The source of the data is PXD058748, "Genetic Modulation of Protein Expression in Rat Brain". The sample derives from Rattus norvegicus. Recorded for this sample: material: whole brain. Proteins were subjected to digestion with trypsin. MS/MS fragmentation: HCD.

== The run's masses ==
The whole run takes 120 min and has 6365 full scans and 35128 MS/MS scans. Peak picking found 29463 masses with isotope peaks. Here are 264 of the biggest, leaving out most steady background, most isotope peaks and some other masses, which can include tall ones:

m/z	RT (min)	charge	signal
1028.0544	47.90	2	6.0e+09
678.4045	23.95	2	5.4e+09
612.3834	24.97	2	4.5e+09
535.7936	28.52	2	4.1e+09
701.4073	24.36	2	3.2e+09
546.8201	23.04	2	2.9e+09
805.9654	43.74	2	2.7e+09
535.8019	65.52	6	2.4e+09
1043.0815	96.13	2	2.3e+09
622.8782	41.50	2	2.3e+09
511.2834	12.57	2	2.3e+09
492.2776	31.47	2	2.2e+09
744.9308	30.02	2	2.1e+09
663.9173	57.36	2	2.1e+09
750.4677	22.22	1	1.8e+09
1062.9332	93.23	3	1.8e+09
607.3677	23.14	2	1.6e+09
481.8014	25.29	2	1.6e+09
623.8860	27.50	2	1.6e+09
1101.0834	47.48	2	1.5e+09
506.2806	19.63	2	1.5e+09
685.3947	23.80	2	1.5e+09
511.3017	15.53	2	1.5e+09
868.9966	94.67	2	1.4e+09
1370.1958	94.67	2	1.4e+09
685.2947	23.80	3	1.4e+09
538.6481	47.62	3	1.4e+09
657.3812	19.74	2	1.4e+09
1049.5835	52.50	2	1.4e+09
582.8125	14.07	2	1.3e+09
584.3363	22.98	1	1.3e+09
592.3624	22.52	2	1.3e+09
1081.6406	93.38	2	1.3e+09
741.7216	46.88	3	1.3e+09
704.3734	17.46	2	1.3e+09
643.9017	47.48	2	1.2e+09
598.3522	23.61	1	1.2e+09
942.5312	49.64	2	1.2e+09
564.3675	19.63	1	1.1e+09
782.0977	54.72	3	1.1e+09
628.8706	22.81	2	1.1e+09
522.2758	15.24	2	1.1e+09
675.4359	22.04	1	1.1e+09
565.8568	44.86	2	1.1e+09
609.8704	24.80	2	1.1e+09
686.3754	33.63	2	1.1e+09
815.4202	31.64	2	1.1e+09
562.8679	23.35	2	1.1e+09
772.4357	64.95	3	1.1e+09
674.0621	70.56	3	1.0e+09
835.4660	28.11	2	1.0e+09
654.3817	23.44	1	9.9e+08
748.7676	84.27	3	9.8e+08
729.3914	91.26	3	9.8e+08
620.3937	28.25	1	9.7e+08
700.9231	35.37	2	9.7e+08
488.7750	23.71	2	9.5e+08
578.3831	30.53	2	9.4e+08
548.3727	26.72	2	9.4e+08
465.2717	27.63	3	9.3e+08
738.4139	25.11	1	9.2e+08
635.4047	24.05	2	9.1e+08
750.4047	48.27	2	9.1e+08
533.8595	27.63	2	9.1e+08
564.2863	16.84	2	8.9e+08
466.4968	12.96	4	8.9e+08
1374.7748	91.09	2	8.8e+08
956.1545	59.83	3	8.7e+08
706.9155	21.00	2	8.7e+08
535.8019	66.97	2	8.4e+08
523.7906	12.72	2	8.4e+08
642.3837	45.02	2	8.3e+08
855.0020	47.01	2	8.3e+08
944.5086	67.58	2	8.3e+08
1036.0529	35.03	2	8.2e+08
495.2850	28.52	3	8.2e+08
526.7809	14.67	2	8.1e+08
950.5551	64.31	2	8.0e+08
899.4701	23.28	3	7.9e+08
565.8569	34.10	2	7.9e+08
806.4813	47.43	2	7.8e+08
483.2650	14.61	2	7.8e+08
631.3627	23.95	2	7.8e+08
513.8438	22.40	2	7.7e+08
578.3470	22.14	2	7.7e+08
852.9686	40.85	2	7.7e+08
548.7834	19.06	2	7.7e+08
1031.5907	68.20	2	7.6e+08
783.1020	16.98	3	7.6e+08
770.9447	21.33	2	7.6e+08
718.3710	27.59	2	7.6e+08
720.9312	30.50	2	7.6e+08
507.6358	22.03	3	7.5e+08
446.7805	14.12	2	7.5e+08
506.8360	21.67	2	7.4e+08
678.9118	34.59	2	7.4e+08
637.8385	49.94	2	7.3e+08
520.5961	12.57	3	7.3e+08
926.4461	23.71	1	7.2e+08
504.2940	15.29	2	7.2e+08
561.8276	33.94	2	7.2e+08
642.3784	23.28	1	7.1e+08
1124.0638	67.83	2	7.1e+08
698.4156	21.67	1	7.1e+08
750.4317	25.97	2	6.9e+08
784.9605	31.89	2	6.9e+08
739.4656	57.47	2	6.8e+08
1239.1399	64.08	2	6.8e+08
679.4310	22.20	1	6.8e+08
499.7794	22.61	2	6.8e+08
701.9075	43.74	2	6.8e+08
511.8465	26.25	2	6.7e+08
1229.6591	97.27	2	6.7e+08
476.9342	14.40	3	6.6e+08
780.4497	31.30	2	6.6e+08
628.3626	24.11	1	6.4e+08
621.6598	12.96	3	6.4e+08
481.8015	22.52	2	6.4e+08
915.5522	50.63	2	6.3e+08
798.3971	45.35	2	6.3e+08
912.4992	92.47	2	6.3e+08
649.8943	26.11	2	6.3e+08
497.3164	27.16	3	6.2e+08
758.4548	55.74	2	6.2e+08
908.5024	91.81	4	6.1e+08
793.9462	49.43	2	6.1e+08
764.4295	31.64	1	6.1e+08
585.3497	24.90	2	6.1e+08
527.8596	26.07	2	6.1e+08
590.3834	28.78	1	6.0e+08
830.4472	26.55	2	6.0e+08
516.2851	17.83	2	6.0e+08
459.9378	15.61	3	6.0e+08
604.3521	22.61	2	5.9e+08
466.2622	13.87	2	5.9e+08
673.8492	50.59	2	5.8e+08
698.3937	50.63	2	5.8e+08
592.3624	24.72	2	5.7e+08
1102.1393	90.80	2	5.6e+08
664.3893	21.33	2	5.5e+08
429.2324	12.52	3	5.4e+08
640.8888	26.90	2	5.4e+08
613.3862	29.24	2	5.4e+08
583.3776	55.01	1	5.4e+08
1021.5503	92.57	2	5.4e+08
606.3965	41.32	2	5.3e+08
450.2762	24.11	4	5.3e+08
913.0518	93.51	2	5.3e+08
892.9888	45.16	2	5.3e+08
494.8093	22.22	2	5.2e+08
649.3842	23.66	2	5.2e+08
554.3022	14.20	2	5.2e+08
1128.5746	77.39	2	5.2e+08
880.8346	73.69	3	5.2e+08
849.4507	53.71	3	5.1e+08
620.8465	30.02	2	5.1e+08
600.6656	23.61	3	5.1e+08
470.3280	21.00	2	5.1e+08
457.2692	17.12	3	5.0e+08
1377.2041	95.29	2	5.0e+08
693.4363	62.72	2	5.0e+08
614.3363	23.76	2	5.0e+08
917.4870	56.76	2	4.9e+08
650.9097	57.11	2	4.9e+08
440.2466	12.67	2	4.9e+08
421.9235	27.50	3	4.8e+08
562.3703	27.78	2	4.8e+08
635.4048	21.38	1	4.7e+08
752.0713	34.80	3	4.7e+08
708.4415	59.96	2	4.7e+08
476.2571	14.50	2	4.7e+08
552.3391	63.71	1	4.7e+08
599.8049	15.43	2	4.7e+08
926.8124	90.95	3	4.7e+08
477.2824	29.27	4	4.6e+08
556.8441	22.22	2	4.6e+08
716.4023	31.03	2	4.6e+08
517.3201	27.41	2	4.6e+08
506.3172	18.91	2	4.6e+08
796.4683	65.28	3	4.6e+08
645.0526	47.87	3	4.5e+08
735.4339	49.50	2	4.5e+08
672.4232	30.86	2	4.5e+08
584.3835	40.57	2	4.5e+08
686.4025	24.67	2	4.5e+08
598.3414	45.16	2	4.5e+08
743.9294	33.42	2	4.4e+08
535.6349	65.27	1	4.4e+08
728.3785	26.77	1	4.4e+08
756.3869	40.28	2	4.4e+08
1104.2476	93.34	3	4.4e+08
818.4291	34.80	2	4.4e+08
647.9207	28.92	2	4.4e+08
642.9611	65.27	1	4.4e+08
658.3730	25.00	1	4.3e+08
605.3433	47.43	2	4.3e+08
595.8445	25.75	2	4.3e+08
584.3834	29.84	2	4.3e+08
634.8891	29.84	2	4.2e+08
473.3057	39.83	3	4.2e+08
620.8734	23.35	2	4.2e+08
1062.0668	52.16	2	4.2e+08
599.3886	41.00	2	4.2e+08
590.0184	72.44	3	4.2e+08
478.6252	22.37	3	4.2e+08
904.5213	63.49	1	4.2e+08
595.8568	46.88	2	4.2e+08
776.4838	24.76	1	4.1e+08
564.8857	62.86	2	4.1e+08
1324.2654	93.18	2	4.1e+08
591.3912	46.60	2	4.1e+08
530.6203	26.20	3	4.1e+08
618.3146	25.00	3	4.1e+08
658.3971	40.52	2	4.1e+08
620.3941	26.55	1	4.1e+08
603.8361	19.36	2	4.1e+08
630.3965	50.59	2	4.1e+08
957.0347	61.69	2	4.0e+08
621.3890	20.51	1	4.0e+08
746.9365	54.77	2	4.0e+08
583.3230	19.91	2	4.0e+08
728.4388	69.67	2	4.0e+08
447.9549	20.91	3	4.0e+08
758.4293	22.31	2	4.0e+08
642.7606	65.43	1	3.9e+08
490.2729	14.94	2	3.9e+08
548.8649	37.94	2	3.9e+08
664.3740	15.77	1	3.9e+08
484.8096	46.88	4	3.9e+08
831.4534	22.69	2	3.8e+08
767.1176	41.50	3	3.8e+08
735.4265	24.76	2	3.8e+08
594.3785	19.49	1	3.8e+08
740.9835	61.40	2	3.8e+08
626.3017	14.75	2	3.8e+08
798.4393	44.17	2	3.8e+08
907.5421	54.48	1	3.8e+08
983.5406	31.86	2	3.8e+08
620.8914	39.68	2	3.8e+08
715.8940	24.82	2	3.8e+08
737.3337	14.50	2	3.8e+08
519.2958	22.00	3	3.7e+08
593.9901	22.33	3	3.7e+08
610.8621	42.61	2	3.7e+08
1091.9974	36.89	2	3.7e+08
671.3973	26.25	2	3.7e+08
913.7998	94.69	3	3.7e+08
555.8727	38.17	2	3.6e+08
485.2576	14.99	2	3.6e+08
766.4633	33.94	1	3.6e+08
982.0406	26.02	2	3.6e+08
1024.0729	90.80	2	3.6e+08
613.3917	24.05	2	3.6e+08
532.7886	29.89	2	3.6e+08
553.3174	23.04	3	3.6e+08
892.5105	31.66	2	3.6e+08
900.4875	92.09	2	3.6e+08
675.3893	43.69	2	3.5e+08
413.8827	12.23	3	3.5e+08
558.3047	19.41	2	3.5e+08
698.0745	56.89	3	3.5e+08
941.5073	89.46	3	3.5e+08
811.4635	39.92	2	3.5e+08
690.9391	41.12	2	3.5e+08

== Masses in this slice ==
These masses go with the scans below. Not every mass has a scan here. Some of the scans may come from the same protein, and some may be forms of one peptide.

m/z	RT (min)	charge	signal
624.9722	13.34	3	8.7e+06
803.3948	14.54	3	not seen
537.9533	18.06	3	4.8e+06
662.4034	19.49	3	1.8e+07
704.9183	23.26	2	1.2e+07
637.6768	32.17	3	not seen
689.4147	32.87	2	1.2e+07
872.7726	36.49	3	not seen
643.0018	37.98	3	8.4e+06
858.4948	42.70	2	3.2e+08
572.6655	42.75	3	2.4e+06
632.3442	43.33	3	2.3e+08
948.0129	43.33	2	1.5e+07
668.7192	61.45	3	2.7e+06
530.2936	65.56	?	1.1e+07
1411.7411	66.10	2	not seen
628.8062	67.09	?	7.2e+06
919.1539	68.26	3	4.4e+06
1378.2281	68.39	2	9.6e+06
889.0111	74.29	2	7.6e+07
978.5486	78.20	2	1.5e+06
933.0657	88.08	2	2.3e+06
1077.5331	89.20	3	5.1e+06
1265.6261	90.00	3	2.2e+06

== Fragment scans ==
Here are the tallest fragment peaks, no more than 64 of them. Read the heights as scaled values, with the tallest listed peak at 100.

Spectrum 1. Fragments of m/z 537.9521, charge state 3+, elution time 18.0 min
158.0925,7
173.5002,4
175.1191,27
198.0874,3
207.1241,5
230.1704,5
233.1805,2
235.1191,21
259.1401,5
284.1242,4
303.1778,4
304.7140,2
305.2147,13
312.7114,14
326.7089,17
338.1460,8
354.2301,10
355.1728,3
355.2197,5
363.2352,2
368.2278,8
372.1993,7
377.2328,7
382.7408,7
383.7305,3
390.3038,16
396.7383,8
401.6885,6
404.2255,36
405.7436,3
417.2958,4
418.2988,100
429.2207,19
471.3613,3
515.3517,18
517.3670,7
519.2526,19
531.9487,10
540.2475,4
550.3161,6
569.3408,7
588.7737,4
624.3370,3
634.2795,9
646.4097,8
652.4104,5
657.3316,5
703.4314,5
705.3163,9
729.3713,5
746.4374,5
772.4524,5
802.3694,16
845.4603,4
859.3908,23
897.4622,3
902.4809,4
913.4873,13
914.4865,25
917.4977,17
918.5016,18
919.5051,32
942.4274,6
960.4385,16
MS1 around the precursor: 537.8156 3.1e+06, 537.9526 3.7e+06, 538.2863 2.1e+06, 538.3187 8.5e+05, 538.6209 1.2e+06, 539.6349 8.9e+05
Peak assignments: {"y1 +R": 175.1191, "y4 +GAT": 404.2255, "y5 +D": 519.2526, "y6 +D": 634.2795, "y7 +A": 705.3163, "y8 +P": 802.3694, "y8^2": 401.6885, "y9 +G": 859.3908, "y10 +T": 960.4385, "b1 +[TMTpro]-L": 418.2988, "b2 +P": 515.3517, "b3 +H": 652.4104, "b3^2": 326.7089, "b4^2 +T": 377.2328, "b5^2 +G": 405.7436, "y1-NH3": 158.0925, "y2-NH3": 259.1401, "y10-H2O": 942.4274, "y11-H2O^2": 540.2475, "y12-H2O^2": 588.7737, "b4-H2O^2": 368.2278, "b5-H2O^2": 396.7383, "a1": 390.3038, "precursor-H2O^3": 531.9487, "internal PH-CO": 207.1241, "internal PH": 235.1191, "internal PAD": 284.1242, "tag ion": 305.2147}
Best match: [TMTpro]-LPHTGPADDGATR
Confidence in the match: very high
Lower-ranked matches: none found

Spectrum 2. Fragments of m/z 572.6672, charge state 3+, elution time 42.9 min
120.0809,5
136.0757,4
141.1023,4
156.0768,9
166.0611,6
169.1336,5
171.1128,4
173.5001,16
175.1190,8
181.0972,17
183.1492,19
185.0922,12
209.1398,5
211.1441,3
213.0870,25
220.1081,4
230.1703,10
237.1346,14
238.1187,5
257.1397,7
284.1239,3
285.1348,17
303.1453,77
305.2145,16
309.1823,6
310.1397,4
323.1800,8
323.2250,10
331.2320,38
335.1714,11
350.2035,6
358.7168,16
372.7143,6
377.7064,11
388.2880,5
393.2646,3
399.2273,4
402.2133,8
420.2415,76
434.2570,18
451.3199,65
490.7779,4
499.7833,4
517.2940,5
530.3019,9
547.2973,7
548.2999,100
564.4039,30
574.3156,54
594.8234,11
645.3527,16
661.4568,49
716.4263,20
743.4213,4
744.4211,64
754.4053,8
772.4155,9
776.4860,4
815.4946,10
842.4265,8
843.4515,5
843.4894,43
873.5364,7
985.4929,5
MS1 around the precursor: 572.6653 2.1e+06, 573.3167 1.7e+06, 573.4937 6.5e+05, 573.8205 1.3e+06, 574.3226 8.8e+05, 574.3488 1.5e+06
Peak assignments: {"y1 +K[TMTpro]": 451.3199, "y2 +L": 564.4039, "y3 +P": 661.4568, "y3^2": 331.2320, "y4 +D": 776.4860, "y5 +P": 873.5364, "b1 +[TMTpro]-D": 420.2415, "b2 +P": 517.2940, "b3 +G": 574.3156, "b5 +PT": 772.4155, "b6 +A": 843.4515, "b5-H2O": 754.4053, "a5": 744.4211, "internal APD": 284.1239, "internal PDP": 310.1397, "tag ion": 305.2145}
Best match: [TMTpro]-DPGPTAPDPLK[TMTpro]
Confidence in the match: very high
Lower-ranked matches: none found

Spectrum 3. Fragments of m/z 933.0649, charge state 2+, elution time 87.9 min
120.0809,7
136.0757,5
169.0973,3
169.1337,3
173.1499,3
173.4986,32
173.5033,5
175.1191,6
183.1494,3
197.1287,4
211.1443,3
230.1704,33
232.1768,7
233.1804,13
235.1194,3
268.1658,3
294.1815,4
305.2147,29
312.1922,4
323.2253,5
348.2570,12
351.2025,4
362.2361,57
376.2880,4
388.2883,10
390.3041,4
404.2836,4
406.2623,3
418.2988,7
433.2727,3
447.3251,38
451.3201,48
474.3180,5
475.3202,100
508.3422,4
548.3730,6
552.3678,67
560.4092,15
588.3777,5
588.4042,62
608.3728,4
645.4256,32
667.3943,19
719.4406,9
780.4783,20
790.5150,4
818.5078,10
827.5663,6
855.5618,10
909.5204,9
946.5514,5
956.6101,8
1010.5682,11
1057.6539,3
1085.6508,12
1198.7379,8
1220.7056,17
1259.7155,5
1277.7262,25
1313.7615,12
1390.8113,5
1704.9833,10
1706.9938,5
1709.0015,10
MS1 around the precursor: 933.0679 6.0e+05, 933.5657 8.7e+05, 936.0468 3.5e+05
Peak assignments: {"y1 +K[TMTpro]": 451.3201, "y2 +T": 552.3678, "y3 +D": 667.3943, "y4 +L": 780.4783, "y5 +E": 909.5204, "y6 +T": 1010.5682, "y8 +PL": 1220.7056, "y9 +G": 1277.7262, "y10 +I": 1390.8113, "b1 +[TMTpro]-G": 362.2361, "b2 +L": 475.3202, "b3 +I": 588.4042, "b4 +G": 645.4256, "b6 +PL": 855.5618, "b7 +T": 956.6101, "b8 +E": 1085.6508, "b9 +L": 1198.7379, "b10 +D": 1313.7615, "y9-H2O": 1259.7155, "a2": 447.3251, "a3": 560.4092, "a6": 827.5663, "a8": 1057.6539, "internal PL-CO": 183.1494, "internal PL": 211.1443, "internal IGP": 268.1658, "internal PLT-H2O": 294.1815, "internal PLT": 312.1922, "tag ion": 305.2147}
Best match: [TMTpro]-GLIGPLTELDTK[TMTpro]
Confidence in the match: very high
Lower-ranked matches: none found

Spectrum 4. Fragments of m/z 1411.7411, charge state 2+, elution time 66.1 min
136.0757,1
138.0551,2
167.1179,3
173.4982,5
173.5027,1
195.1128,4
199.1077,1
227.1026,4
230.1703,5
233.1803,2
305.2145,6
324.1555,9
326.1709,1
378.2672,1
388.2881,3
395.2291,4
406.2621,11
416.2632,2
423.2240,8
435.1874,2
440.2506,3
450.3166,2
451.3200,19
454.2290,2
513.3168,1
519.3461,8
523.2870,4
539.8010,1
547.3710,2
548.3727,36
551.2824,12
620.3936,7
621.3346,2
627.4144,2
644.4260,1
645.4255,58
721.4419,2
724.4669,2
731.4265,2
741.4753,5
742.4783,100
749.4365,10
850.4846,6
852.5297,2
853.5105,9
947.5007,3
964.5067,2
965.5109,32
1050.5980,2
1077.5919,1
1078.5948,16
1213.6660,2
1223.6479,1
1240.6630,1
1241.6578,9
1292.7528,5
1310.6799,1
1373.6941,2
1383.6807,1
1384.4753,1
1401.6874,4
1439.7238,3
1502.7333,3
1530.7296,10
Peak assignments: {"y1 +K[TMTpro]": 451.3200, "y2 +P": 548.3727, "y3 +P": 645.4255, "y4 +P": 742.4783, "y9": 1292.7528, "b1 +[TMTpro]-T": 406.2621, "b2 +L": 519.3461, "b3 +T": 620.3936, "b4 +E": 749.4365, "b5 +T": 850.4846, "b6 +D": 965.5109, "b7 +L": 1078.5948, "b8 +Y": 1241.6578, "b9 +C[Carbamidomethyl]": 1401.6874, "b10 +E": 1530.7296, "y3-H2O": 627.4144, "y4-H2O": 724.4669, "y5-NH3": 853.5105, "b4-H2O": 731.4265, "b6-H2O": 947.5007, "b8-H2O": 1223.6479, "b9-H2O": 1383.6807, "a1": 378.2672, "a4": 721.4419, "a7": 1050.5980, "a8": 1213.6660, "a9": 1373.6941, "a10": 1502.7333, "internal PP-CO": 167.1179, "internal PP": 195.1128, "internal EP-CO": 199.1077, "internal EP": 227.1026, "internal EPP": 324.1555, "internal PEV": 326.1709, "internal PPEV": 423.2240, "internal PEVQ": 454.2290, "internal PPEVQ": 551.2824, "imm. Y": 136.0757, "tag ion": 305.2145}
Best match: [TMTpro]-TLTETDLYC[Carbamidomethyl]EPPEVQPPPK[TMTpro]
Confidence in the match: very high
Lower-ranked matches: none found

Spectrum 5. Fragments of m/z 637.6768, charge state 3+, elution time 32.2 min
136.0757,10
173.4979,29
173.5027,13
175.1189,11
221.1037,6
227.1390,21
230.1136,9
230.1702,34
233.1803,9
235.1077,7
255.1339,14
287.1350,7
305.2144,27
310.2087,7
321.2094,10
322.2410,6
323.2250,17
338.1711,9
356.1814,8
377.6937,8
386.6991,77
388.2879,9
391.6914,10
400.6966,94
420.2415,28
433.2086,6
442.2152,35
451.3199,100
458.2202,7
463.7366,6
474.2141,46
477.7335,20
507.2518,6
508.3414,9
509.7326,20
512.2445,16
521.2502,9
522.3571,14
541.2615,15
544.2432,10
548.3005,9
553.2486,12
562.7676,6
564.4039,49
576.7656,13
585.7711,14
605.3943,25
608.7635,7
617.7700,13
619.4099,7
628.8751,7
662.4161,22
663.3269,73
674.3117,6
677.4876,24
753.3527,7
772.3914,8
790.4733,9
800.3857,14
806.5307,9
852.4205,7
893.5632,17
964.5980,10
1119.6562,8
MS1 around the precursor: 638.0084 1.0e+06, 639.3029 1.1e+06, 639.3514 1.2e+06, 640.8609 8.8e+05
Peak assignments: {"y1 +K[TMTpro]": 451.3199, "y2 +L": 564.4039, "y3 +L": 677.4876, "y4 +E": 806.5307, "y5 +S": 893.5632, "y6 +A": 964.5980, "b1 +[TMTpro]-D": 420.2415, "b2 +Q": 548.3005, "b3 +D": 663.3269, "b4 +H": 800.3857, "b4^2": 400.6966, "b5^2 +M[Oxidation]": 474.2141, "b6^2 +A": 509.7326, "b7^2 +S": 553.2486, "b8^2 +E": 617.7700, "b9^2 +L": 674.3117, "b4-H2O^2": 391.6914, "b7-H2O^2": 544.2432, "b8-H2O^2": 608.7635, "a4": 772.3914, "tag ion": 305.2144}
Best match: [TMTpro]-DQDHM[Oxidation]ASELLK[TMTpro]
Confidence in the match: very high
Lower-ranked matches: none found

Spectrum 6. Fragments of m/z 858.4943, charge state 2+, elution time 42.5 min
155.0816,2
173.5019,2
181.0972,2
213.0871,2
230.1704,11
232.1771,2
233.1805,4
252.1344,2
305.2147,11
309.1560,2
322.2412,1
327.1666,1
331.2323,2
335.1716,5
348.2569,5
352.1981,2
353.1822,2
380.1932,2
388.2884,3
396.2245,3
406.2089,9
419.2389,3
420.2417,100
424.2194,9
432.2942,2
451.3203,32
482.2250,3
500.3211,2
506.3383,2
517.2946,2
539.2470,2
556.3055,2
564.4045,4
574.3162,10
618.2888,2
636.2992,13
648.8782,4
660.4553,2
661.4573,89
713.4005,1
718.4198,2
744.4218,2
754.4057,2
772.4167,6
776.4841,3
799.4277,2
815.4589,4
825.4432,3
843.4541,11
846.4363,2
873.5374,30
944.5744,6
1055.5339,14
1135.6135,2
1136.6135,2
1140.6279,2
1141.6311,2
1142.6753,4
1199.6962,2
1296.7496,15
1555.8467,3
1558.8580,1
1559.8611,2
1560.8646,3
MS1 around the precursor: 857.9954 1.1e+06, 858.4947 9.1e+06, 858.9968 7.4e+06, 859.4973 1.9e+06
The same neutral mass as scan 2, at another charge and at about the same time. Shared peaks include scan 2's b3, b5, b6, y1, y2, y3, y4 and y5.
Peak assignments: {"y1 +K[TMTpro]": 451.3203, "y2 +L": 564.4045, "y3 +P": 661.4573, "y4 +D": 776.4841, "y5 +P": 873.5374, "y6 +A": 944.5744, "y8 +PT": 1142.6753, "y9 +G": 1199.6962, "y10 +P": 1296.7496, "y10^2": 648.8782, "b1 +[TMTpro]-D": 420.2417, "b2 +P": 517.2946, "b3 +G": 574.3162, "b5 +PT": 772.4167, "b6 +A": 843.4541, "b8 +PD": 1055.5339, "b3-H2O": 556.3055, "b5-H2O": 754.4057, "b6-H2O": 825.4432, "a5": 744.4218, "a6": 815.4589, "internal PG": 155.0816, "internal PD": 213.0871, "internal PGP": 252.1344, "internal GPTA": 327.1666, "internal PGPT": 353.1822, "internal PGPTA": 424.2194, "internal PTAPD": 482.2250, "tag ion": 305.2147}
Best match: [TMTpro]-DPGPTAPDPLK[TMTpro]
Confidence in the match: very high
Lower-ranked matches: none found

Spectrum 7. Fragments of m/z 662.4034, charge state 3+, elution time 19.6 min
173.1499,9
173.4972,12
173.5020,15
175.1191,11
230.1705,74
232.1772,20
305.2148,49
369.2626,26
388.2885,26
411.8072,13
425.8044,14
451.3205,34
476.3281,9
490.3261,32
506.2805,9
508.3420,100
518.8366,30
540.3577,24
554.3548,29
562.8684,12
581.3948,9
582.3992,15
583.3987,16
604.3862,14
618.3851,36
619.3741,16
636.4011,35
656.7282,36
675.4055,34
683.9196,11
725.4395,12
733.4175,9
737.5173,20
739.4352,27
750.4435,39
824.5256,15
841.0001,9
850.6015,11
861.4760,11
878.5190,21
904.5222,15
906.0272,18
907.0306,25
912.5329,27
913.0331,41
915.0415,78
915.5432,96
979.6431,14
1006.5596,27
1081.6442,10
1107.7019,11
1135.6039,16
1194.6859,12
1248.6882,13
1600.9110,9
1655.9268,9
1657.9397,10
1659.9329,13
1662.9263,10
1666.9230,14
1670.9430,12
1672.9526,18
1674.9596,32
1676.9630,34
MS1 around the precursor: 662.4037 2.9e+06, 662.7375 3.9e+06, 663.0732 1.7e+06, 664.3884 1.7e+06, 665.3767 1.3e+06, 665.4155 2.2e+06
Peak assignments: {"y1 +K[TMTpro]": 451.3205, "y2 +G": 508.3420, "y3 +Q": 636.4011, "y4 +N": 750.4435, "y7 +GAQ": 1006.5596, "y8 +E": 1135.6039, "y9 +I": 1248.6882, "b1 +[TMTpro]-K[TMTpro]": 737.5173, "b1^2": 369.2626, "b2 +I": 850.6015, "b2^2": 425.8044, "b3 +E": 979.6431, "b3^2": 490.3261, "b4^2 +G": 518.8366, "b5 +A": 1107.7019, "b5^2": 554.3548, "b6^2 +Q": 618.3851, "b7^2 +N": 675.4055, "b8^2 +Q": 739.4352, "y3-NH3": 619.3741, "y4-NH3": 733.4175, "y5-NH3": 861.4760, "precursor-NH3^3": 656.7282, "tag ion": 305.2148}
Best match: [TMTpro]-K[TMTpro]IEGAQNQGK[TMTpro]
Confidence in the match: very high
Lower-ranked matches: none found

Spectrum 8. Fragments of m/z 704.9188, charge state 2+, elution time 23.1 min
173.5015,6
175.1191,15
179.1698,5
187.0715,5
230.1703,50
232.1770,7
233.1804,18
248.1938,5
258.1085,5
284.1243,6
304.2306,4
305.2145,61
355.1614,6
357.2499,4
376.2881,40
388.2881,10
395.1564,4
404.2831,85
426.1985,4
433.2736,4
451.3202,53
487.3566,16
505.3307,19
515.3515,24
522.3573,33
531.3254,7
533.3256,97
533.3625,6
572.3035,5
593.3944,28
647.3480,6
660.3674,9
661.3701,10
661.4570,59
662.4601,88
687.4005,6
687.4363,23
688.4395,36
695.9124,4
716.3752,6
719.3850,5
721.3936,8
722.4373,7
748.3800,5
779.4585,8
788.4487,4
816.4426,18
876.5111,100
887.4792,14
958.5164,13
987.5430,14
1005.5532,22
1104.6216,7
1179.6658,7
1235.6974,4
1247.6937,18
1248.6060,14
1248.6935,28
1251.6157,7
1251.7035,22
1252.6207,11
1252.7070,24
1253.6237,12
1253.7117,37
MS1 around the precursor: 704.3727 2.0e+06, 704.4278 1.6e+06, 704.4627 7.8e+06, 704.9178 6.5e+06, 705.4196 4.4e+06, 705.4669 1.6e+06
Peak assignments: {"y1 +K[TMTpro]": 451.3202, "y2 +A": 522.3573, "y3 +A": 593.3944, "y4 +E": 722.4373, "y5 +G": 779.4585, "y6 +P": 876.5111, "y7 +E": 1005.5532, "b1 +[TMTpro]-V": 404.2831, "b2 +E": 533.3256, "b4 +PG": 687.4005, "b5 +E": 816.4426, "b6 +A": 887.4792, "b7 +A": 958.5164, "y7-H2O": 987.5430, "a1": 376.2881, "a2": 505.3307, "a5": 788.4487, "precursor-H2O^2": 695.9124, "internal GE": 187.0715, "internal GEA": 258.1085, "internal EPG": 284.1243, "internal PGEA": 355.1614, "internal PGEAA": 426.1985, "tag ion": 305.2145}
Best match: [TMTpro]-VEPGEAAK[TMTpro]
Confidence in the match: very high
Lower-ranked matches: none found

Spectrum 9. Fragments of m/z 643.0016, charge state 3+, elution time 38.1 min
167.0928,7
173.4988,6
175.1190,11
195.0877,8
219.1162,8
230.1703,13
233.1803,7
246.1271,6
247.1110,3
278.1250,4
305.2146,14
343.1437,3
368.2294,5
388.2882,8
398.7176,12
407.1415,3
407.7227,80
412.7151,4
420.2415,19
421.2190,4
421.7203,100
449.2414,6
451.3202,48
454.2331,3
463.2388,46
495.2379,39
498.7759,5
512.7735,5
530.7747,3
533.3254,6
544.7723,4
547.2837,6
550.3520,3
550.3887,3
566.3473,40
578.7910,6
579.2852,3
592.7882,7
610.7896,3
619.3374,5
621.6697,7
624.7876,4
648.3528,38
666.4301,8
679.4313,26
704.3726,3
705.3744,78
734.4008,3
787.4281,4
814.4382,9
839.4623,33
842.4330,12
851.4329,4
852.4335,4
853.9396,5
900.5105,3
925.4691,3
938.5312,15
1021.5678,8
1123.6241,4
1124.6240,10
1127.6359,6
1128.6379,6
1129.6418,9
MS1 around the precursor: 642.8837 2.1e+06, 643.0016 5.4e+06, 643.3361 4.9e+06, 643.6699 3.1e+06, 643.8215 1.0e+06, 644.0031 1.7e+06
Peak assignments: {"y1 +K[TMTpro]": 451.3202, "y2 +D": 566.3473, "y3 +L": 679.4313, "y4 +C[Carbamidomethyl]": 839.4623, "y5 +V": 938.5312, "b1 +[TMTpro]-D": 420.2415, "b2 +I": 533.3254, "b3 +D": 648.3528, "b4 +G": 705.3744, "b5 +H": 842.4330, "b5^2": 421.7203, "b6^2 +M[Oxidation]": 495.2379, "b7^2 +V": 544.7723, "b8^2 +C[Carbamidomethyl]": 624.7876, "y6-CH4SO": 1021.5678, "b5-H2O^2": 412.7151, "b6-CH4SO": 925.4691, "a5": 814.4382, "precursor-CH4SO^3": 621.6697, "internal GH-CO": 167.0928, "internal GH": 195.0877, "internal M[Oxidation]V-CO": 219.1162, "internal M[Oxidation]V": 247.1110, "internal M[Oxidation]VC[Carbamidomethyl]": 407.1415, "tag ion": 305.2146}
Best match: [TMTpro]-DIDGHM[Oxidation]VC[Carbamidomethyl]LDK[TMTpro]
Confidence in the match: very high
Lower-ranked matches: none found

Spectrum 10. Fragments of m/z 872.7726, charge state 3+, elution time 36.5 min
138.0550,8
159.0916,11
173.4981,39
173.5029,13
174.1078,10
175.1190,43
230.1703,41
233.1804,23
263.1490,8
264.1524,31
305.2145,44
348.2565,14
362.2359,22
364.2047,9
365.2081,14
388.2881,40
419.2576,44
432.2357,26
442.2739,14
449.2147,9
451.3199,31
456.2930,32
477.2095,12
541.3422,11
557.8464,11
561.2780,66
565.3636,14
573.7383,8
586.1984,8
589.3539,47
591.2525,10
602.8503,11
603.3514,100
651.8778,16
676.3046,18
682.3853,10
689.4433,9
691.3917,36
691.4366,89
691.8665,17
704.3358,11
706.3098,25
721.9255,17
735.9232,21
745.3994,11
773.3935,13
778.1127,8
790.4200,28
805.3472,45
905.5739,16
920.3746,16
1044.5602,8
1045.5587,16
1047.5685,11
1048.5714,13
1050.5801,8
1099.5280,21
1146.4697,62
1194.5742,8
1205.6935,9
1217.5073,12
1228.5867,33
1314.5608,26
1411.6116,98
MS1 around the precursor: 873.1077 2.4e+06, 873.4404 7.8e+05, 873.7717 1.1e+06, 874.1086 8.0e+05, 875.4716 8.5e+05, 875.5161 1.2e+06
Peak assignments: {"y1 +R": 175.1190, "y3 +AW": 432.2357, "y4 +E": 561.2780, "y5 +D": 676.3046, "y6 +E": 805.3472, "y7 +D": 920.3746, "y9 +PE": 1146.4697, "y9^2": 573.7383, "y10 +A": 1217.5073, "y11 +P": 1314.5608, "y12 +P": 1411.6116, "y12^2": 706.3098, "y16^2": 1099.5280, "b1 +[TMTpro]-G": 362.2359, "b2 +G": 419.2576, "b5 +PPC[Carbamidomethyl]": 773.3935, "b6 +K[TMTpro]": 1205.6935, "b6^2": 603.3514, "b7^2 +P": 651.8778, "b9^2 +PA": 735.9232, "a5": 745.3994, "internal PEDED": 586.1984, "imm. W": 159.0916, "tag ion": 305.2145}
Best match: [TMTpro]-GGPPC[Carbamidomethyl]K[TMTpro]PPAPEDEDEAWR
Confidence in the match: very high
Lower-ranked matches: none found

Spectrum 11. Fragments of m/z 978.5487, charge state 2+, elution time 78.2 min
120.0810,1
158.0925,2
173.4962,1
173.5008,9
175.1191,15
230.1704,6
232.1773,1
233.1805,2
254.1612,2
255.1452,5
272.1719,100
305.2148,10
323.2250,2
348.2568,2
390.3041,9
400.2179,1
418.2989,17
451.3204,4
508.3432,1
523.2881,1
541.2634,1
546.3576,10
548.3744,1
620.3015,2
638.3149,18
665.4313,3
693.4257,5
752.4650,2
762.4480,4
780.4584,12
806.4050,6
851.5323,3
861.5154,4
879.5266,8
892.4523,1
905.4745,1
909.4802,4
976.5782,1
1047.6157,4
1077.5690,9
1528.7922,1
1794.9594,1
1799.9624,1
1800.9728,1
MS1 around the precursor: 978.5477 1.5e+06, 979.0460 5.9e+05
Peak assignments: {"y1 +R": 175.1191, "y2 +P": 272.1719, "y8": 909.4802, "y10 +PA": 1077.5690, "b1 +[TMTpro]-I": 418.2989, "b2 +Q": 546.3576, "b3 +F": 693.4257, "b4 +S": 780.4584, "b5 +V": 879.5266, "b6 +P": 976.5782, "b7 +A": 1047.6157, "y1-NH3": 158.0925, "y2-H2O": 254.1612, "y2-NH3": 255.1452, "y8-NH3": 892.4523, "b4-H2O": 762.4480, "b5-H2O": 861.5154, "a1": 390.3041, "a3": 665.4313, "a4": 752.4650, "a5": 851.5323, "internal PPSQL": 523.2881, "internal PSQLD": 541.2634, "internal PPSQLD": 638.3149, "imm. F": 120.0810, "tag ion": 305.2148}
Best match: [TMTpro]-IQFSVPAPPSQLDPR
Confidence in the match: very high
Lower-ranked matches: none found

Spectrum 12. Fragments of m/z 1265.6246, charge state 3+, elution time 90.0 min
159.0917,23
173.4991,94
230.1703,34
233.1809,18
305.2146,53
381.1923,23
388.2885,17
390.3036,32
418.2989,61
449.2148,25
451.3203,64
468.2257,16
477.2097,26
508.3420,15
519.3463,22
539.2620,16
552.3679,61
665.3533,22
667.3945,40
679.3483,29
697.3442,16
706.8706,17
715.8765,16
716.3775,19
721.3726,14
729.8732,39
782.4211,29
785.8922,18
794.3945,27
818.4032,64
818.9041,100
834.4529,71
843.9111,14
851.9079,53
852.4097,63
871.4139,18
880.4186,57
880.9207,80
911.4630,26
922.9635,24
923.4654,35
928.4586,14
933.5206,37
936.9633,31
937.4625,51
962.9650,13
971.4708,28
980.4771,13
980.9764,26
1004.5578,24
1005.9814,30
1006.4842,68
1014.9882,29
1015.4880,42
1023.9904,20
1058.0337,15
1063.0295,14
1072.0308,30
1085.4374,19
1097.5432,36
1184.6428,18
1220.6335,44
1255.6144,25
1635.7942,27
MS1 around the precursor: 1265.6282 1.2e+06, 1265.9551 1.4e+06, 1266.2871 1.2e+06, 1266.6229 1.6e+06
Peak assignments: {"y1 +K[TMTpro]": 451.3203, "y2 +T": 552.3679, "y3 +D": 667.3945, "y4 +D": 782.4211, "y5 +E": 911.4630, "y6 +W": 1097.5432, "y8 +SA": 1255.6144, "y11 +PPW": 1635.7942, "y11^2": 818.4032, "b1 +[TMTpro]-L": 418.2989, "b2 +T": 519.3463, "b5 +AED": 834.4529, "b6 +V": 933.5206, "b7 +A": 1004.5578, "b9 +TD": 1220.6335, "b10^2 +H": 679.3483, "b11^2 +T": 729.8732, "b12^2 +E": 794.3945, "b13^2 +D": 851.9079, "b14^2 +G": 880.4186, "b15^2 +I": 936.9633, "b16^2 +S": 980.4771, "b17^2 +S": 1023.9904, "b14-H2O^2": 871.4139, "b16-H2O^2": 971.4708, "b17-H2O^2": 1014.9882, "a1": 390.3036, "internal PPW": 381.1923, "internal PPWS": 468.2257, "internal PPWSA": 539.2620, "imm. W": 159.0917, "tag ion": 305.2146, "y11^2+i": 818.9041, "b13^2+i": 852.4097, "b14^2+i": 880.9207, "b15^2+i": 937.4625, "b16^2+i": 980.9764, "b17-H2O^2+i": 1015.4880}
Best match: [TMTpro]-LTAEDVATDHTEDGISSLPPWSAWEDDTK[TMTpro]
Confidence in the match: very high
Lower-ranked matches: none found

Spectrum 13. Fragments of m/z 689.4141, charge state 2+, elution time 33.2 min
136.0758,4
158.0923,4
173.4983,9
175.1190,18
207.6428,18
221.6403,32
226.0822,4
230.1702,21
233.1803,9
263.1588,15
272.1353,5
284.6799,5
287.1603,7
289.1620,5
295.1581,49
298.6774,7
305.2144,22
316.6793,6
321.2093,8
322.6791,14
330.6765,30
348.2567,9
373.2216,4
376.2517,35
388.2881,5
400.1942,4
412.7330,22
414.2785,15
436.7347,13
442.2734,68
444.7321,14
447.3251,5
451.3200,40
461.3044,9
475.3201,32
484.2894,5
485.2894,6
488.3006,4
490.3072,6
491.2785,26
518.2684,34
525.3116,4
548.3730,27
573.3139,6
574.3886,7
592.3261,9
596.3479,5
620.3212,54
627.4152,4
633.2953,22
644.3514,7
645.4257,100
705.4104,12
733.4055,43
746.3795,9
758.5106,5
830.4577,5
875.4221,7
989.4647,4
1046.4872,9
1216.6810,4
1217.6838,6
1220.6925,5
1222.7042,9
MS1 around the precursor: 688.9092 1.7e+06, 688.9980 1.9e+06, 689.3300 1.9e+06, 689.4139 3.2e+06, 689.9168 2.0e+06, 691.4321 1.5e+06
Peak assignments: {"y1 +K[TMTpro]": 451.3200, "y2 +P": 548.3730, "y3 +P": 645.4257, "y4 +L": 758.5106, "b1 +[TMTpro]-A": 376.2517, "b2 +D": 491.2785, "b3 +E": 620.3212, "b4 +L": 733.4055, "b5 +P": 830.4577, "y3-H2O": 627.4152, "a1": 348.2567, "a3": 592.3261, "a4": 705.4104, "tag ion": 305.2144}
Best match: [TMTpro]-ADELPPK[TMTpro]
Confidence in the match: very high
Lower-ranked matches: none found

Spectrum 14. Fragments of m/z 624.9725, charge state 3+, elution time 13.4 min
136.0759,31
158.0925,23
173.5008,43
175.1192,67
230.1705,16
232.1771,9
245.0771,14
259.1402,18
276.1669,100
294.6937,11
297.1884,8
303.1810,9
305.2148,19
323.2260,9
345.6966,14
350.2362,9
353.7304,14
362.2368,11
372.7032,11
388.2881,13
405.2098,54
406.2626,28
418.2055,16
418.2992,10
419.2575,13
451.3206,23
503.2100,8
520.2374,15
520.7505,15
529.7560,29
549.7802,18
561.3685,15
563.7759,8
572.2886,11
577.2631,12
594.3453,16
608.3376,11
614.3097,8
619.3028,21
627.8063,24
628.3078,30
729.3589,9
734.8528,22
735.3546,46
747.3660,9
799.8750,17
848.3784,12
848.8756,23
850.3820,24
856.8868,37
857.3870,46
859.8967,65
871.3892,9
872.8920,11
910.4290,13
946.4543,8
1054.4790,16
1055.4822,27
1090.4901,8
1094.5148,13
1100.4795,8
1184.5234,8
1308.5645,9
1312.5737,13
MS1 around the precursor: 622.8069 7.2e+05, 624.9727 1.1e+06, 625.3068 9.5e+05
Peak assignments: {"y1 +R": 175.1192, "y2 +T": 276.1669, "y3 +E": 405.2098, "y4 +D": 520.2374, "y5 +V": 619.3028, "y6 +Q": 747.3660, "y7 +Y": 910.4290, "y9 +GS": 1054.4790, "b1 +[TMTpro]-N": 419.2575, "b3^2 +RD": 345.6966, "b7^2": 563.7759, "b8^2 +Q": 627.8063, "b10^2 +VD": 734.8528, "y1-NH3": 158.0925, "y2-NH3": 259.1402, "y4-NH3": 503.2100, "y6-H2O": 729.3589, "b6-NH3": 946.4543, "imm. Y": 136.0759, "tag ion": 305.2148, "b8^2+i": 628.3078}
Best match: [TMTpro]-NRDEGSYQVDETR
Confidence in the match: very high
Lower-ranked matches: none found

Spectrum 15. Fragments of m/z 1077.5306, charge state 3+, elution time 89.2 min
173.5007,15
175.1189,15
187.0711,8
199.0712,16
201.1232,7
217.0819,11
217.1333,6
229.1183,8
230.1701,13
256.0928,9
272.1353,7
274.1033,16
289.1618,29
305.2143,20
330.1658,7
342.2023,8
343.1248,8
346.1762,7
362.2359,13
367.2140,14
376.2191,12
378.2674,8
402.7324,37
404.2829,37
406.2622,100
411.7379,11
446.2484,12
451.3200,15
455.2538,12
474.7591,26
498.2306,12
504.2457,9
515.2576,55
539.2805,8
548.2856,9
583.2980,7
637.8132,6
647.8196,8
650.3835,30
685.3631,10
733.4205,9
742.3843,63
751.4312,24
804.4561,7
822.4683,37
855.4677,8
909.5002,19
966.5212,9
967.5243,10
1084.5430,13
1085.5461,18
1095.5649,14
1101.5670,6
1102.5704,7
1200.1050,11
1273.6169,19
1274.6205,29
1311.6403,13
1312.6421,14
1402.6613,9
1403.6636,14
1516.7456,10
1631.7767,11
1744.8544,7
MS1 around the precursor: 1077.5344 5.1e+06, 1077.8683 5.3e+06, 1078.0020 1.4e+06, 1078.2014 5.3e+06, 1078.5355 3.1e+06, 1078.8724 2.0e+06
Peak assignments: {"y1 +R": 175.1189, "y2 +N": 289.1618, "y4 +PE": 515.2576, "y6 +GL": 685.3631, "y7 +G": 742.3843, "y8 +L": 855.4677, "b1 +[TMTpro]-T": 406.2622, "b3 +PF": 650.3835, "b4 +T": 751.4312, "b5 +A": 822.4683, "b6 +S": 909.5002, "b7 +G": 966.5212, "y2-NH3": 272.1353, "y4-NH3": 498.2306, "y10-CH4SO": 1101.5670, "y12-CH4SO": 1273.6169, "y13-CH4SO": 1402.6613, "b4-H2O": 733.4205, "b5-H2O": 804.4561, "a1": 378.2674, "internal EG": 187.0711, "internal SE-H2O": 199.0712, "internal LD-CO": 201.1232, "internal SE": 217.0819, "internal LD": 229.1183, "internal SEI": 330.1658, "internal ILD": 342.2023, "internal PFT": 346.1762, "internal PFTAS": 504.2457, "tag ion": 305.2143, "b7+i": 967.5243, "y10-CH4SO+i": 1102.5704, "y12-CH4SO+i": 1274.6205, "y13-CH4SO+i": 1403.6636}
Best match: [TMTpro]-TPFTASGQSEILDLEGDM[Oxidation]YLGGLPENR
Confidence in the match: very high
Lower-ranked matches: none found

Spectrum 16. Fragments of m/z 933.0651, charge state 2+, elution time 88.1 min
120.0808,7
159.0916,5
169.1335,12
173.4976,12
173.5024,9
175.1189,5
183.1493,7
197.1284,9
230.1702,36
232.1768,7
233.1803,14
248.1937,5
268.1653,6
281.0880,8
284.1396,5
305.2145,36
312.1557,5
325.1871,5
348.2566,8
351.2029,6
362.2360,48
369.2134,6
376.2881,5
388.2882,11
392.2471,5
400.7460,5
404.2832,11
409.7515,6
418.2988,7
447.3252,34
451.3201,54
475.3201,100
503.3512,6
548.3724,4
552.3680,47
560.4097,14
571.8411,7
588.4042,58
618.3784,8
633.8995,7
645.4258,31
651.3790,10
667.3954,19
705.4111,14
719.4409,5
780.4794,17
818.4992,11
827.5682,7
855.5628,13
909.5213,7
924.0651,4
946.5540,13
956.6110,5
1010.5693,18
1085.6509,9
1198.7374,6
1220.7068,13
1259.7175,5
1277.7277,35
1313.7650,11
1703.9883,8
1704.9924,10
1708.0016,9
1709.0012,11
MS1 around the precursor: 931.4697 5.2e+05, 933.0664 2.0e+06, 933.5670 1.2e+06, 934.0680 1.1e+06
The same precursor as scan 3 and at about the same time. Shared peaks include scan 3's y1, y2, y3, y4, y5, y6, y8 and y9.
Peak assignments: {"y1 +K[TMTpro]": 451.3201, "y2 +T": 552.3680, "y3 +D": 667.3954, "y4 +L": 780.4794, "y5 +E": 909.5213, "y6 +T": 1010.5693, "y8 +PL": 1220.7068, "y9 +G": 1277.7277, "b1 +[TMTpro]-G": 362.2360, "b2 +L": 475.3201, "b3 +I": 588.4042, "b4 +G": 645.4258, "b6 +PL": 855.5628, "b7 +T": 956.6110, "b8 +E": 1085.6509, "b9 +L": 1198.7374, "b10 +D": 1313.7650, "y9-H2O": 1259.7175, "a2": 447.3252, "a3": 560.4097, "a6": 827.5682, "precursor-H2O^2": 924.0651, "internal IGP": 268.1653, "internal GPLT": 369.2134, "tag ion": 305.2145}
Best match: [TMTpro]-GLIGPLTELDTK[TMTpro]
Confidence in the match: very high
Lower-ranked matches: none found

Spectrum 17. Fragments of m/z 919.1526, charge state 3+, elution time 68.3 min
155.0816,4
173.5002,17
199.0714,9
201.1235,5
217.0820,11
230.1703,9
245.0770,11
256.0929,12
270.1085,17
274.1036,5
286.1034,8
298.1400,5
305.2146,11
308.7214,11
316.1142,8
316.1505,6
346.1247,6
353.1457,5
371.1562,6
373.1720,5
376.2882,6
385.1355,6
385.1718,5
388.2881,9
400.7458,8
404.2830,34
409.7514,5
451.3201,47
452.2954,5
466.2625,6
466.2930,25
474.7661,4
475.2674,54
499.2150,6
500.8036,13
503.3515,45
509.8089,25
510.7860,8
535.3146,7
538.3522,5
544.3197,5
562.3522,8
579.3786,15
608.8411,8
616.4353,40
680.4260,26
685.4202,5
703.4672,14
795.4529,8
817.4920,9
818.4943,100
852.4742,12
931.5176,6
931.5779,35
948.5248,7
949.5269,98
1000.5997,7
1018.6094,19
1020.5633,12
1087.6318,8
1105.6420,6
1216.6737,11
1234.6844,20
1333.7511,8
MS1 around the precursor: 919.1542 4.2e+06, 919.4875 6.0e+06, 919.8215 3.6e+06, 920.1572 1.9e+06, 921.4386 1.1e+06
Peak assignments: {"y1 +K[TMTpro]": 451.3201, "y2 +Q": 579.3786, "y3 +T": 680.4260, "y4 +D": 795.4529, "y5 +G": 852.4742, "y6 +P": 949.5269, "y6^2": 475.2674, "y7 +A": 1020.5633, "y7^2": 510.7860, "b1 +[TMTpro]-V": 404.2830, "b2 +V": 503.3515, "b3 +I": 616.4353, "b4 +S": 703.4672, "b5 +D": 818.4943, "b6 +I": 931.5779, "b7 +S": 1018.6094, "b8 +S": 1105.6420, "b9 +E": 1234.6844, "b10 +V": 1333.7511, "y2-NH3": 562.3522, "y6-H2O": 931.5176, "y6-H2O^2": 466.2625, "b7-H2O": 1000.5997, "b8-H2O": 1087.6318, "b9-H2O": 1216.6737, "a1": 376.2882, "internal PG": 155.0816, "internal SE-H2O": 199.0714, "internal IS": 201.1235, "internal SE": 217.0820, "internal DE": 245.0770, "internal GTD-H2O": 256.0929, "internal PGD": 270.1085, "internal GTD": 274.1036, "internal EAP": 298.1400, "internal DEA": 316.1142, "internal ISD": 316.1505, "internal TDE": 346.1247, "internal PGDT": 371.1562, "internal SEVG": 373.1720, "internal PGDTQ": 499.2150, "tag ion": 305.2146}
Best match: [TMTpro]-VVISDISSEVGTDEAPGDTQK[TMTpro]
Confidence in the match: very high
Lower-ranked matches: none found

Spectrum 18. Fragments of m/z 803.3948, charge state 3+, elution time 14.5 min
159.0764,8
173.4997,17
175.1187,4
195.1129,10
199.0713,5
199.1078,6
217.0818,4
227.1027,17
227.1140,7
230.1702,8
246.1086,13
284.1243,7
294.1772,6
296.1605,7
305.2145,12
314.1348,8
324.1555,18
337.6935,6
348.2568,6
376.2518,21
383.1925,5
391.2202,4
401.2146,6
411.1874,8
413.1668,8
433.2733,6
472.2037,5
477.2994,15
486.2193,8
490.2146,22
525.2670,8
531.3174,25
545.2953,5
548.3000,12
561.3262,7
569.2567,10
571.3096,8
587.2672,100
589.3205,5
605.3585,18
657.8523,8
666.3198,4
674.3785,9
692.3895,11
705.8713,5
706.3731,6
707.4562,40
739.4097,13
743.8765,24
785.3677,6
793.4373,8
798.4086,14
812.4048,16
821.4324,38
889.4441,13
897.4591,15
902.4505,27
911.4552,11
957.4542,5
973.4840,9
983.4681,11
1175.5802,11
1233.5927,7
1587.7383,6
Peak assignments: {"y5": 490.2146, "y6 +P": 587.2672, "y8 +PT": 785.3677, "y11 +PRH": 1175.5802, "y15": 1587.7383, "b1 +[TMTpro]-A": 376.2518, "b2 +T": 477.2994, "b3 +Q": 605.3585, "b4 +S": 692.3895, "b5 +E": 821.4324, "b9": 1233.5927, "b11^2 +PR": 743.8765, "b12^2 +H": 812.4048, "b14^2 +PT": 911.4552, "y2-H2O": 159.0764, "y3-H2O": 246.1086, "y5-H2O": 472.2037, "y6-H2O": 569.2567, "b4-H2O": 674.3785, "b14-H2O^2": 902.4505, "a1": 348.2568, "a5": 793.4373, "internal PP": 195.1129, "internal SE-H2O": 199.0713, "internal PT": 199.1078, "internal SE": 217.0818, "internal EP": 227.1027, "internal EPG": 284.1243, "internal PTP": 296.1605, "internal SEP": 314.1348, "internal PPE": 324.1555, "internal PRH": 391.2202, "internal PPES": 411.1874, "internal EPGE": 413.1668, "internal PRHPT": 589.3205, "internal PGEEPR": 666.3198, "tag ion": 305.2145}
Best match: [TMTpro]-ATQSEPGEEPRHPTPPESGT
Confidence in the match: very high
Lower-ranked matches: none found

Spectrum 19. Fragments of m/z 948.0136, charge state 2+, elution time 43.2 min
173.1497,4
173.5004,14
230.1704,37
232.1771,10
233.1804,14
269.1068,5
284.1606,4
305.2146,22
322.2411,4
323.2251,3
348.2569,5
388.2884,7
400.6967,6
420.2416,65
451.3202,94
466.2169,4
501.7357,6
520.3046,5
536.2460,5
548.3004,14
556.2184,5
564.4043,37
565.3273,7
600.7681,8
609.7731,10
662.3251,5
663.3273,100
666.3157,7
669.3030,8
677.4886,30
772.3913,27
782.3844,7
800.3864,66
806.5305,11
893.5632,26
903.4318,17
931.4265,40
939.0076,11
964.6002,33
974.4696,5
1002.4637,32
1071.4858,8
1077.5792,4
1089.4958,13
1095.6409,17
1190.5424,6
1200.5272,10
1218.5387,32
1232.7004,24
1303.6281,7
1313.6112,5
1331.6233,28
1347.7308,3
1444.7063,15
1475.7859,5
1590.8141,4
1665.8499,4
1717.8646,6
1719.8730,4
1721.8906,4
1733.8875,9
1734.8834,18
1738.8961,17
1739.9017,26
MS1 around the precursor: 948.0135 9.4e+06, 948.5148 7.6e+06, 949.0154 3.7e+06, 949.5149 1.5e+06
Against scan 5, the neutral mass is about 16.00 Da lighter. Shared peaks include that scan's b3, b4, y1, y2, y3, y4, y5 and y6. Moved by the same mass, divided by the ion's charge: scan 5's b5^2 to 466.2169, b6^2 to 501.7357, b8^2 to 609.7731, b9^2 to 666.3157.
Peak assignments: {"y1 +K[TMTpro]": 451.3202, "y2 +L": 564.4043, "y3 +L": 677.4886, "y4 +E": 806.5305, "y5 +S": 893.5632, "y6 +A": 964.6002, "y7 +M": 1095.6409, "y8 +H": 1232.7004, "y9 +D": 1347.7308, "y10 +Q": 1475.7859, "b1 +[TMTpro]-D": 420.2416, "b2 +Q": 548.3004, "b3 +D": 663.3273, "b4 +H": 800.3864, "b5 +M": 931.4265, "b5^2": 466.2169, "b6 +A": 1002.4637, "b6^2": 501.7357, "b7 +S": 1089.4958, "b8 +E": 1218.5387, "b8^2": 609.7731, "b9 +L": 1331.6233, "b9^2": 666.3157, "b10 +L": 1444.7063, "b7-H2O": 1071.4858, "b7-H2O^2": 536.2460, "b8-H2O": 1200.5272, "b8-H2O^2": 600.7681, "b9-H2O": 1313.6112, "a2": 520.3046, "a4": 772.3913, "a5": 903.4318, "a6": 974.4696, "a8": 1190.5424, "a9": 1303.6281, "precursor-H2O^2": 939.0076, "internal HM": 269.1068, "tag ion": 305.2146}
Best match: [TMTpro]-DQDHMASELLK[TMTpro]
Confidence in the match: very high
Lower-ranked matches: none found

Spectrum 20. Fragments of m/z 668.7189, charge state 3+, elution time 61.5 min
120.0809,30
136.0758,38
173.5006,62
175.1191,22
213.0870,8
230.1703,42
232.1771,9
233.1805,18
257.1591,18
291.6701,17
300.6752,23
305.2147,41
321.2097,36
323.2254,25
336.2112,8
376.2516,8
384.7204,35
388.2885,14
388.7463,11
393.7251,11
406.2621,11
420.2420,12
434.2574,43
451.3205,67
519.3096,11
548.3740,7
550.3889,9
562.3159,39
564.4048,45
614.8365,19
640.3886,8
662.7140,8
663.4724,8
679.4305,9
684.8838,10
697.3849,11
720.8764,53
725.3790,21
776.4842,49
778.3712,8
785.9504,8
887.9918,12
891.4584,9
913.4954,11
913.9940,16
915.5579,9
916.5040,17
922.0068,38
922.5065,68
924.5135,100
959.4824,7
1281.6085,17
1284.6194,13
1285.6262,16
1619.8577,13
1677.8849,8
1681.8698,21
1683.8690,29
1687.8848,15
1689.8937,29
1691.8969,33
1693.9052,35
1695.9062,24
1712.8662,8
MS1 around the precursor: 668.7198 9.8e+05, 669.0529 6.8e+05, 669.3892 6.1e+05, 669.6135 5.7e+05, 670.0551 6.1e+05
Peak assignments: {"y1 +K[TMTpro]": 451.3205, "y2 +L": 564.4048, "y3 +D": 679.4305, "y4 +P": 776.4842, "y4^2": 388.7463, "y8^2": 640.3886, "y10^2 +QY": 785.9504, "b1 +[TMTpro]-E": 434.2574, "b2 +Q": 562.3159, "b3 +Y": 725.3790, "b5 +FS": 959.4824, "b7^2 +LR": 614.8365, "b9^2 +PD": 720.8764, "y5-NH3": 915.5579, "a1": 406.2621, "a3": 697.3849, "precursor-H2O^3": 662.7140, "imm. F": 120.0809, "imm. Y": 136.0758, "tag ion": 305.2147}
Best match: [TMTpro]-EQYFSLRPDLK[TMTpro]
Confidence in the match: very high
Lower-ranked matches: none found

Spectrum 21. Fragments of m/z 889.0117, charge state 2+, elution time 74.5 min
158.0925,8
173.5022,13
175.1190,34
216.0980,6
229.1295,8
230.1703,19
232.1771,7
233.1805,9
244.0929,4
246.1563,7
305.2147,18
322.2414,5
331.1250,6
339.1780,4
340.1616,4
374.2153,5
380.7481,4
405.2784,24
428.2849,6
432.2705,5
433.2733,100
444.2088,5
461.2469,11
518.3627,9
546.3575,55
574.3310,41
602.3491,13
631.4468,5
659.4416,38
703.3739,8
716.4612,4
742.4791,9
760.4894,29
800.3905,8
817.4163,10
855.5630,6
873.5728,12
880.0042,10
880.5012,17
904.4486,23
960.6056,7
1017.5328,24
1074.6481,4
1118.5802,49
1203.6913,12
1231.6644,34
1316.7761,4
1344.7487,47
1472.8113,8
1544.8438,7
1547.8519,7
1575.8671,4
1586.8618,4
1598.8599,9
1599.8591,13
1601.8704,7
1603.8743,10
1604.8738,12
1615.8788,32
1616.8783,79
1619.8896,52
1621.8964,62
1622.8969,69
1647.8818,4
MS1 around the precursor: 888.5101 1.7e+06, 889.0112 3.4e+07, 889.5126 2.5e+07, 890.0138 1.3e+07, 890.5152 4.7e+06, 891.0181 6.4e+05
Peak assignments: {"y1 +R": 175.1190, "y2 +A": 246.1563, "y3 +Q": 374.2153, "y4 +S": 461.2469, "y5 +L": 574.3310, "y6 +E": 703.3739, "y7 +N": 817.4163, "y8 +S": 904.4486, "y9 +L": 1017.5328, "y10 +T": 1118.5802, "y11 +L": 1231.6644, "y12 +L": 1344.7487, "b1 +[TMTpro]-Q": 433.2733, "b2 +L": 546.3575, "b3 +L": 659.4416, "b4 +T": 760.4894, "b5 +L": 873.5728, "b6 +S": 960.6056, "b7 +N": 1074.6481, "b8 +E": 1203.6913, "b9 +L": 1316.7761, "y1-NH3": 158.0925, "y2-NH3": 229.1295, "y7-NH3": 800.3905, "b4-H2O": 742.4791, "b5-H2O": 855.5630, "a1": 405.2784, "a2": 518.3627, "a3": 631.4468, "precursor-H2O^2": 880.0042, "precursor-NH3^2": 880.5012, "internal SQ": 216.0980, "internal NE": 244.0929, "internal SNE": 331.1250, "internal LSNE": 444.2088, "tag ion": 305.2147}
Best match: [TMTpro]-QLLTLSNELSQAR
Confidence in the match: very high
Lower-ranked matches: none found

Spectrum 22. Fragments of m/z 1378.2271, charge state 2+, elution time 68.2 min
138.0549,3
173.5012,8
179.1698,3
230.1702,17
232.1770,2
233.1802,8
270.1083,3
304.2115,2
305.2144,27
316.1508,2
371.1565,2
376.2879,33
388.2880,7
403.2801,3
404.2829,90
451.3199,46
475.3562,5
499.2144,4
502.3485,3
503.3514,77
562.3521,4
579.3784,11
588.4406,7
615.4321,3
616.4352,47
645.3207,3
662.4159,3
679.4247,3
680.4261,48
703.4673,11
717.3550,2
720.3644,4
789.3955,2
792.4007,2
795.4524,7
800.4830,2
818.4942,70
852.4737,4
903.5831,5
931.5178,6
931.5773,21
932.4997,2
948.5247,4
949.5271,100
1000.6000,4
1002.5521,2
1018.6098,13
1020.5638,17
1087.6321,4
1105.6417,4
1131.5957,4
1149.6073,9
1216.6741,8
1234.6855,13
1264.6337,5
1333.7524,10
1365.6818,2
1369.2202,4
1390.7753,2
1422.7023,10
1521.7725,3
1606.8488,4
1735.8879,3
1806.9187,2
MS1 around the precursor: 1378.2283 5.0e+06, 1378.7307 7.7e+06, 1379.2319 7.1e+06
Same neutral mass as scan 17, at another charge and at about the same time. The peaks in common include that scan's b10, y1, y2, y3, y4, y5, y6 and y7.
Peak assignments: {"y1 +K[TMTpro]": 451.3199, "y2 +Q": 579.3784, "y3 +T": 680.4261, "y4 +D": 795.4524, "y5 +G": 852.4737, "y6 +P": 949.5271, "y7 +A": 1020.5638, "y8 +E": 1149.6073, "y9 +D": 1264.6337, "y10 +T": 1365.6818, "y11 +G": 1422.7023, "y12 +V": 1521.7725, "b1 +[TMTpro]-V": 404.2829, "b2 +V": 503.3514, "b3 +I": 616.4352, "b4 +S": 703.4673, "b5 +D": 818.4942, "b6 +I": 931.5773, "b7 +S": 1018.6098, "b8 +S": 1105.6417, "b9 +E": 1234.6855, "b10 +V": 1333.7524, "b11 +G": 1390.7753, "b13 +TD": 1606.8488, "b14 +E": 1735.8879, "b15 +A": 1806.9187, "y2-NH3": 562.3521, "y3-H2O": 662.4159, "y6-H2O": 931.5178, "y6-NH3": 932.4997, "y7-H2O": 1002.5521, "y8-H2O": 1131.5957, "b5-H2O": 800.4830, "b7-H2O": 1000.6000, "b8-H2O": 1087.6321, "b9-H2O": 1216.6741, "a1": 376.2879, "a2": 475.3562, "a3": 588.4406, "a6": 903.5831, "precursor-H2O^2": 1369.2202, "internal PGD": 270.1083, "internal ISD": 316.1508, "internal PGDT": 371.1565, "internal PGDTQ": 499.2144, "tag ion": 305.2144}
Best match: [TMTpro]-VVISDISSEVGTDEAPGDTQK[TMTpro]
Confidence in the match: very high
Lower-ranked matches: none found

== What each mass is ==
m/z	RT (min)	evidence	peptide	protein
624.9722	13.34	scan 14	[TMTpro]-NRDEGSYQVDETR	Nrxn3
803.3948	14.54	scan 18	[TMTpro]-ATQSEPGEEPRHPTPPESGT	Ppp1r1b
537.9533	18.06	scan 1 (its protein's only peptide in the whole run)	[TMTpro]-LPHTGPADDGATR	Pkp4 (rests on one peptide)
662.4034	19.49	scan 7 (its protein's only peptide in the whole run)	[TMTpro]-K[TMTpro]IEGAQNQGK[TMTpro]	Rrbp1 (rests on one peptide)
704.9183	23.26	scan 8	[TMTpro]-VEPGEAAK[TMTpro]	C2h1orf52
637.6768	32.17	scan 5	[TMTpro]-DQDHM[Oxidation]ASELLK[TMTpro]	Map6
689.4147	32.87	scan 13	[TMTpro]-ADELPPK[TMTpro]	Prrc2a
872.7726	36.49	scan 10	[TMTpro]-GGPPC[Carbamidomethyl]K[TMTpro]PPAPEDEDEAWR	Prrc2a
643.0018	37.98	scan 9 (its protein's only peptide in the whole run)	[TMTpro]-DIDGHM[Oxidation]VC[Carbamidomethyl]LDK[TMTpro]	Gpx4 (rests on one peptide)
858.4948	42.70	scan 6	[TMTpro]-DPGPTAPDPLK[TMTpro]	Map6
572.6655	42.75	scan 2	[TMTpro]-DPGPTAPDPLK[TMTpro]	Map6
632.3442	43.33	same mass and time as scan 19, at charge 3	[TMTpro]-DQDHMASELLK[TMTpro]	Map6
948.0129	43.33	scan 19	[TMTpro]-DQDHMASELLK[TMTpro]	Map6
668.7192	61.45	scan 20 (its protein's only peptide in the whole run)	[TMTpro]-EQYFSLRPDLK[TMTpro]	Galnt11 (rests on one peptide)
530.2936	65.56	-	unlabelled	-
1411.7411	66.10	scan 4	[TMTpro]-TLTETDLYC[Carbamidomethyl]EPPEVQPPPK[TMTpro]	Plxnb2
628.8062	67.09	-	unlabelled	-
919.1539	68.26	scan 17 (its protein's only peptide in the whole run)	[TMTpro]-VVISDISSEVGTDEAPGDTQK[TMTpro]	Slk (rests on one peptide)
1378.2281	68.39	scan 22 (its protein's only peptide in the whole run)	[TMTpro]-VVISDISSEVGTDEAPGDTQK[TMTpro]	Slk (rests on one peptide)
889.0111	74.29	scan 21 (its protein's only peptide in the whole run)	[TMTpro]-QLLTLSNELSQAR	Ezr (rests on one peptide)
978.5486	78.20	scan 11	[TMTpro]-IQFSVPAPPSQLDPR	Ppp1r1b
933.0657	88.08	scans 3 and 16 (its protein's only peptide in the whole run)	[TMTpro]-GLIGPLTELDTK[TMTpro]	Tada3 (rests on one peptide)
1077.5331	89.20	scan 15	[TMTpro]-TPFTASGQSEILDLEGDM[Oxidation]YLGGLPENR	Nrxn3
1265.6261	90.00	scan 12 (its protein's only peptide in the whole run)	[TMTpro]-LTAEDVATDHTEDGISSLPPWSAWEDDTK[TMTpro]	Tdrp (rests on one peptide)

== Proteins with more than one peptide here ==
- Scans 2, 5, 6 and 19: 2 peptides of Microtubule-associated protein 6 (Map6, Q63560). These scans cover residues 712-722 and 909-919 of its 952 residues.
- Scans 10 and 13: 2 peptides of Protein PRRC2A (Prrc2a, Q6MG48). These scans cover residues 432-449 and 965-971 of its 2161 residues.
- Scans 11 and 18: 2 peptides of Protein phosphatase 1 regulatory subunit 1B (Ppp1r1b, Q6J4I0). These scans cover residues 9-23 and 186-205 of its 205 residues.
- Scans 14 and 15: 2 peptides of Neurexin-3 (Nrxn3, Q07310). These scans cover residues 567-593 and 1529-1541 of its 1578 residues.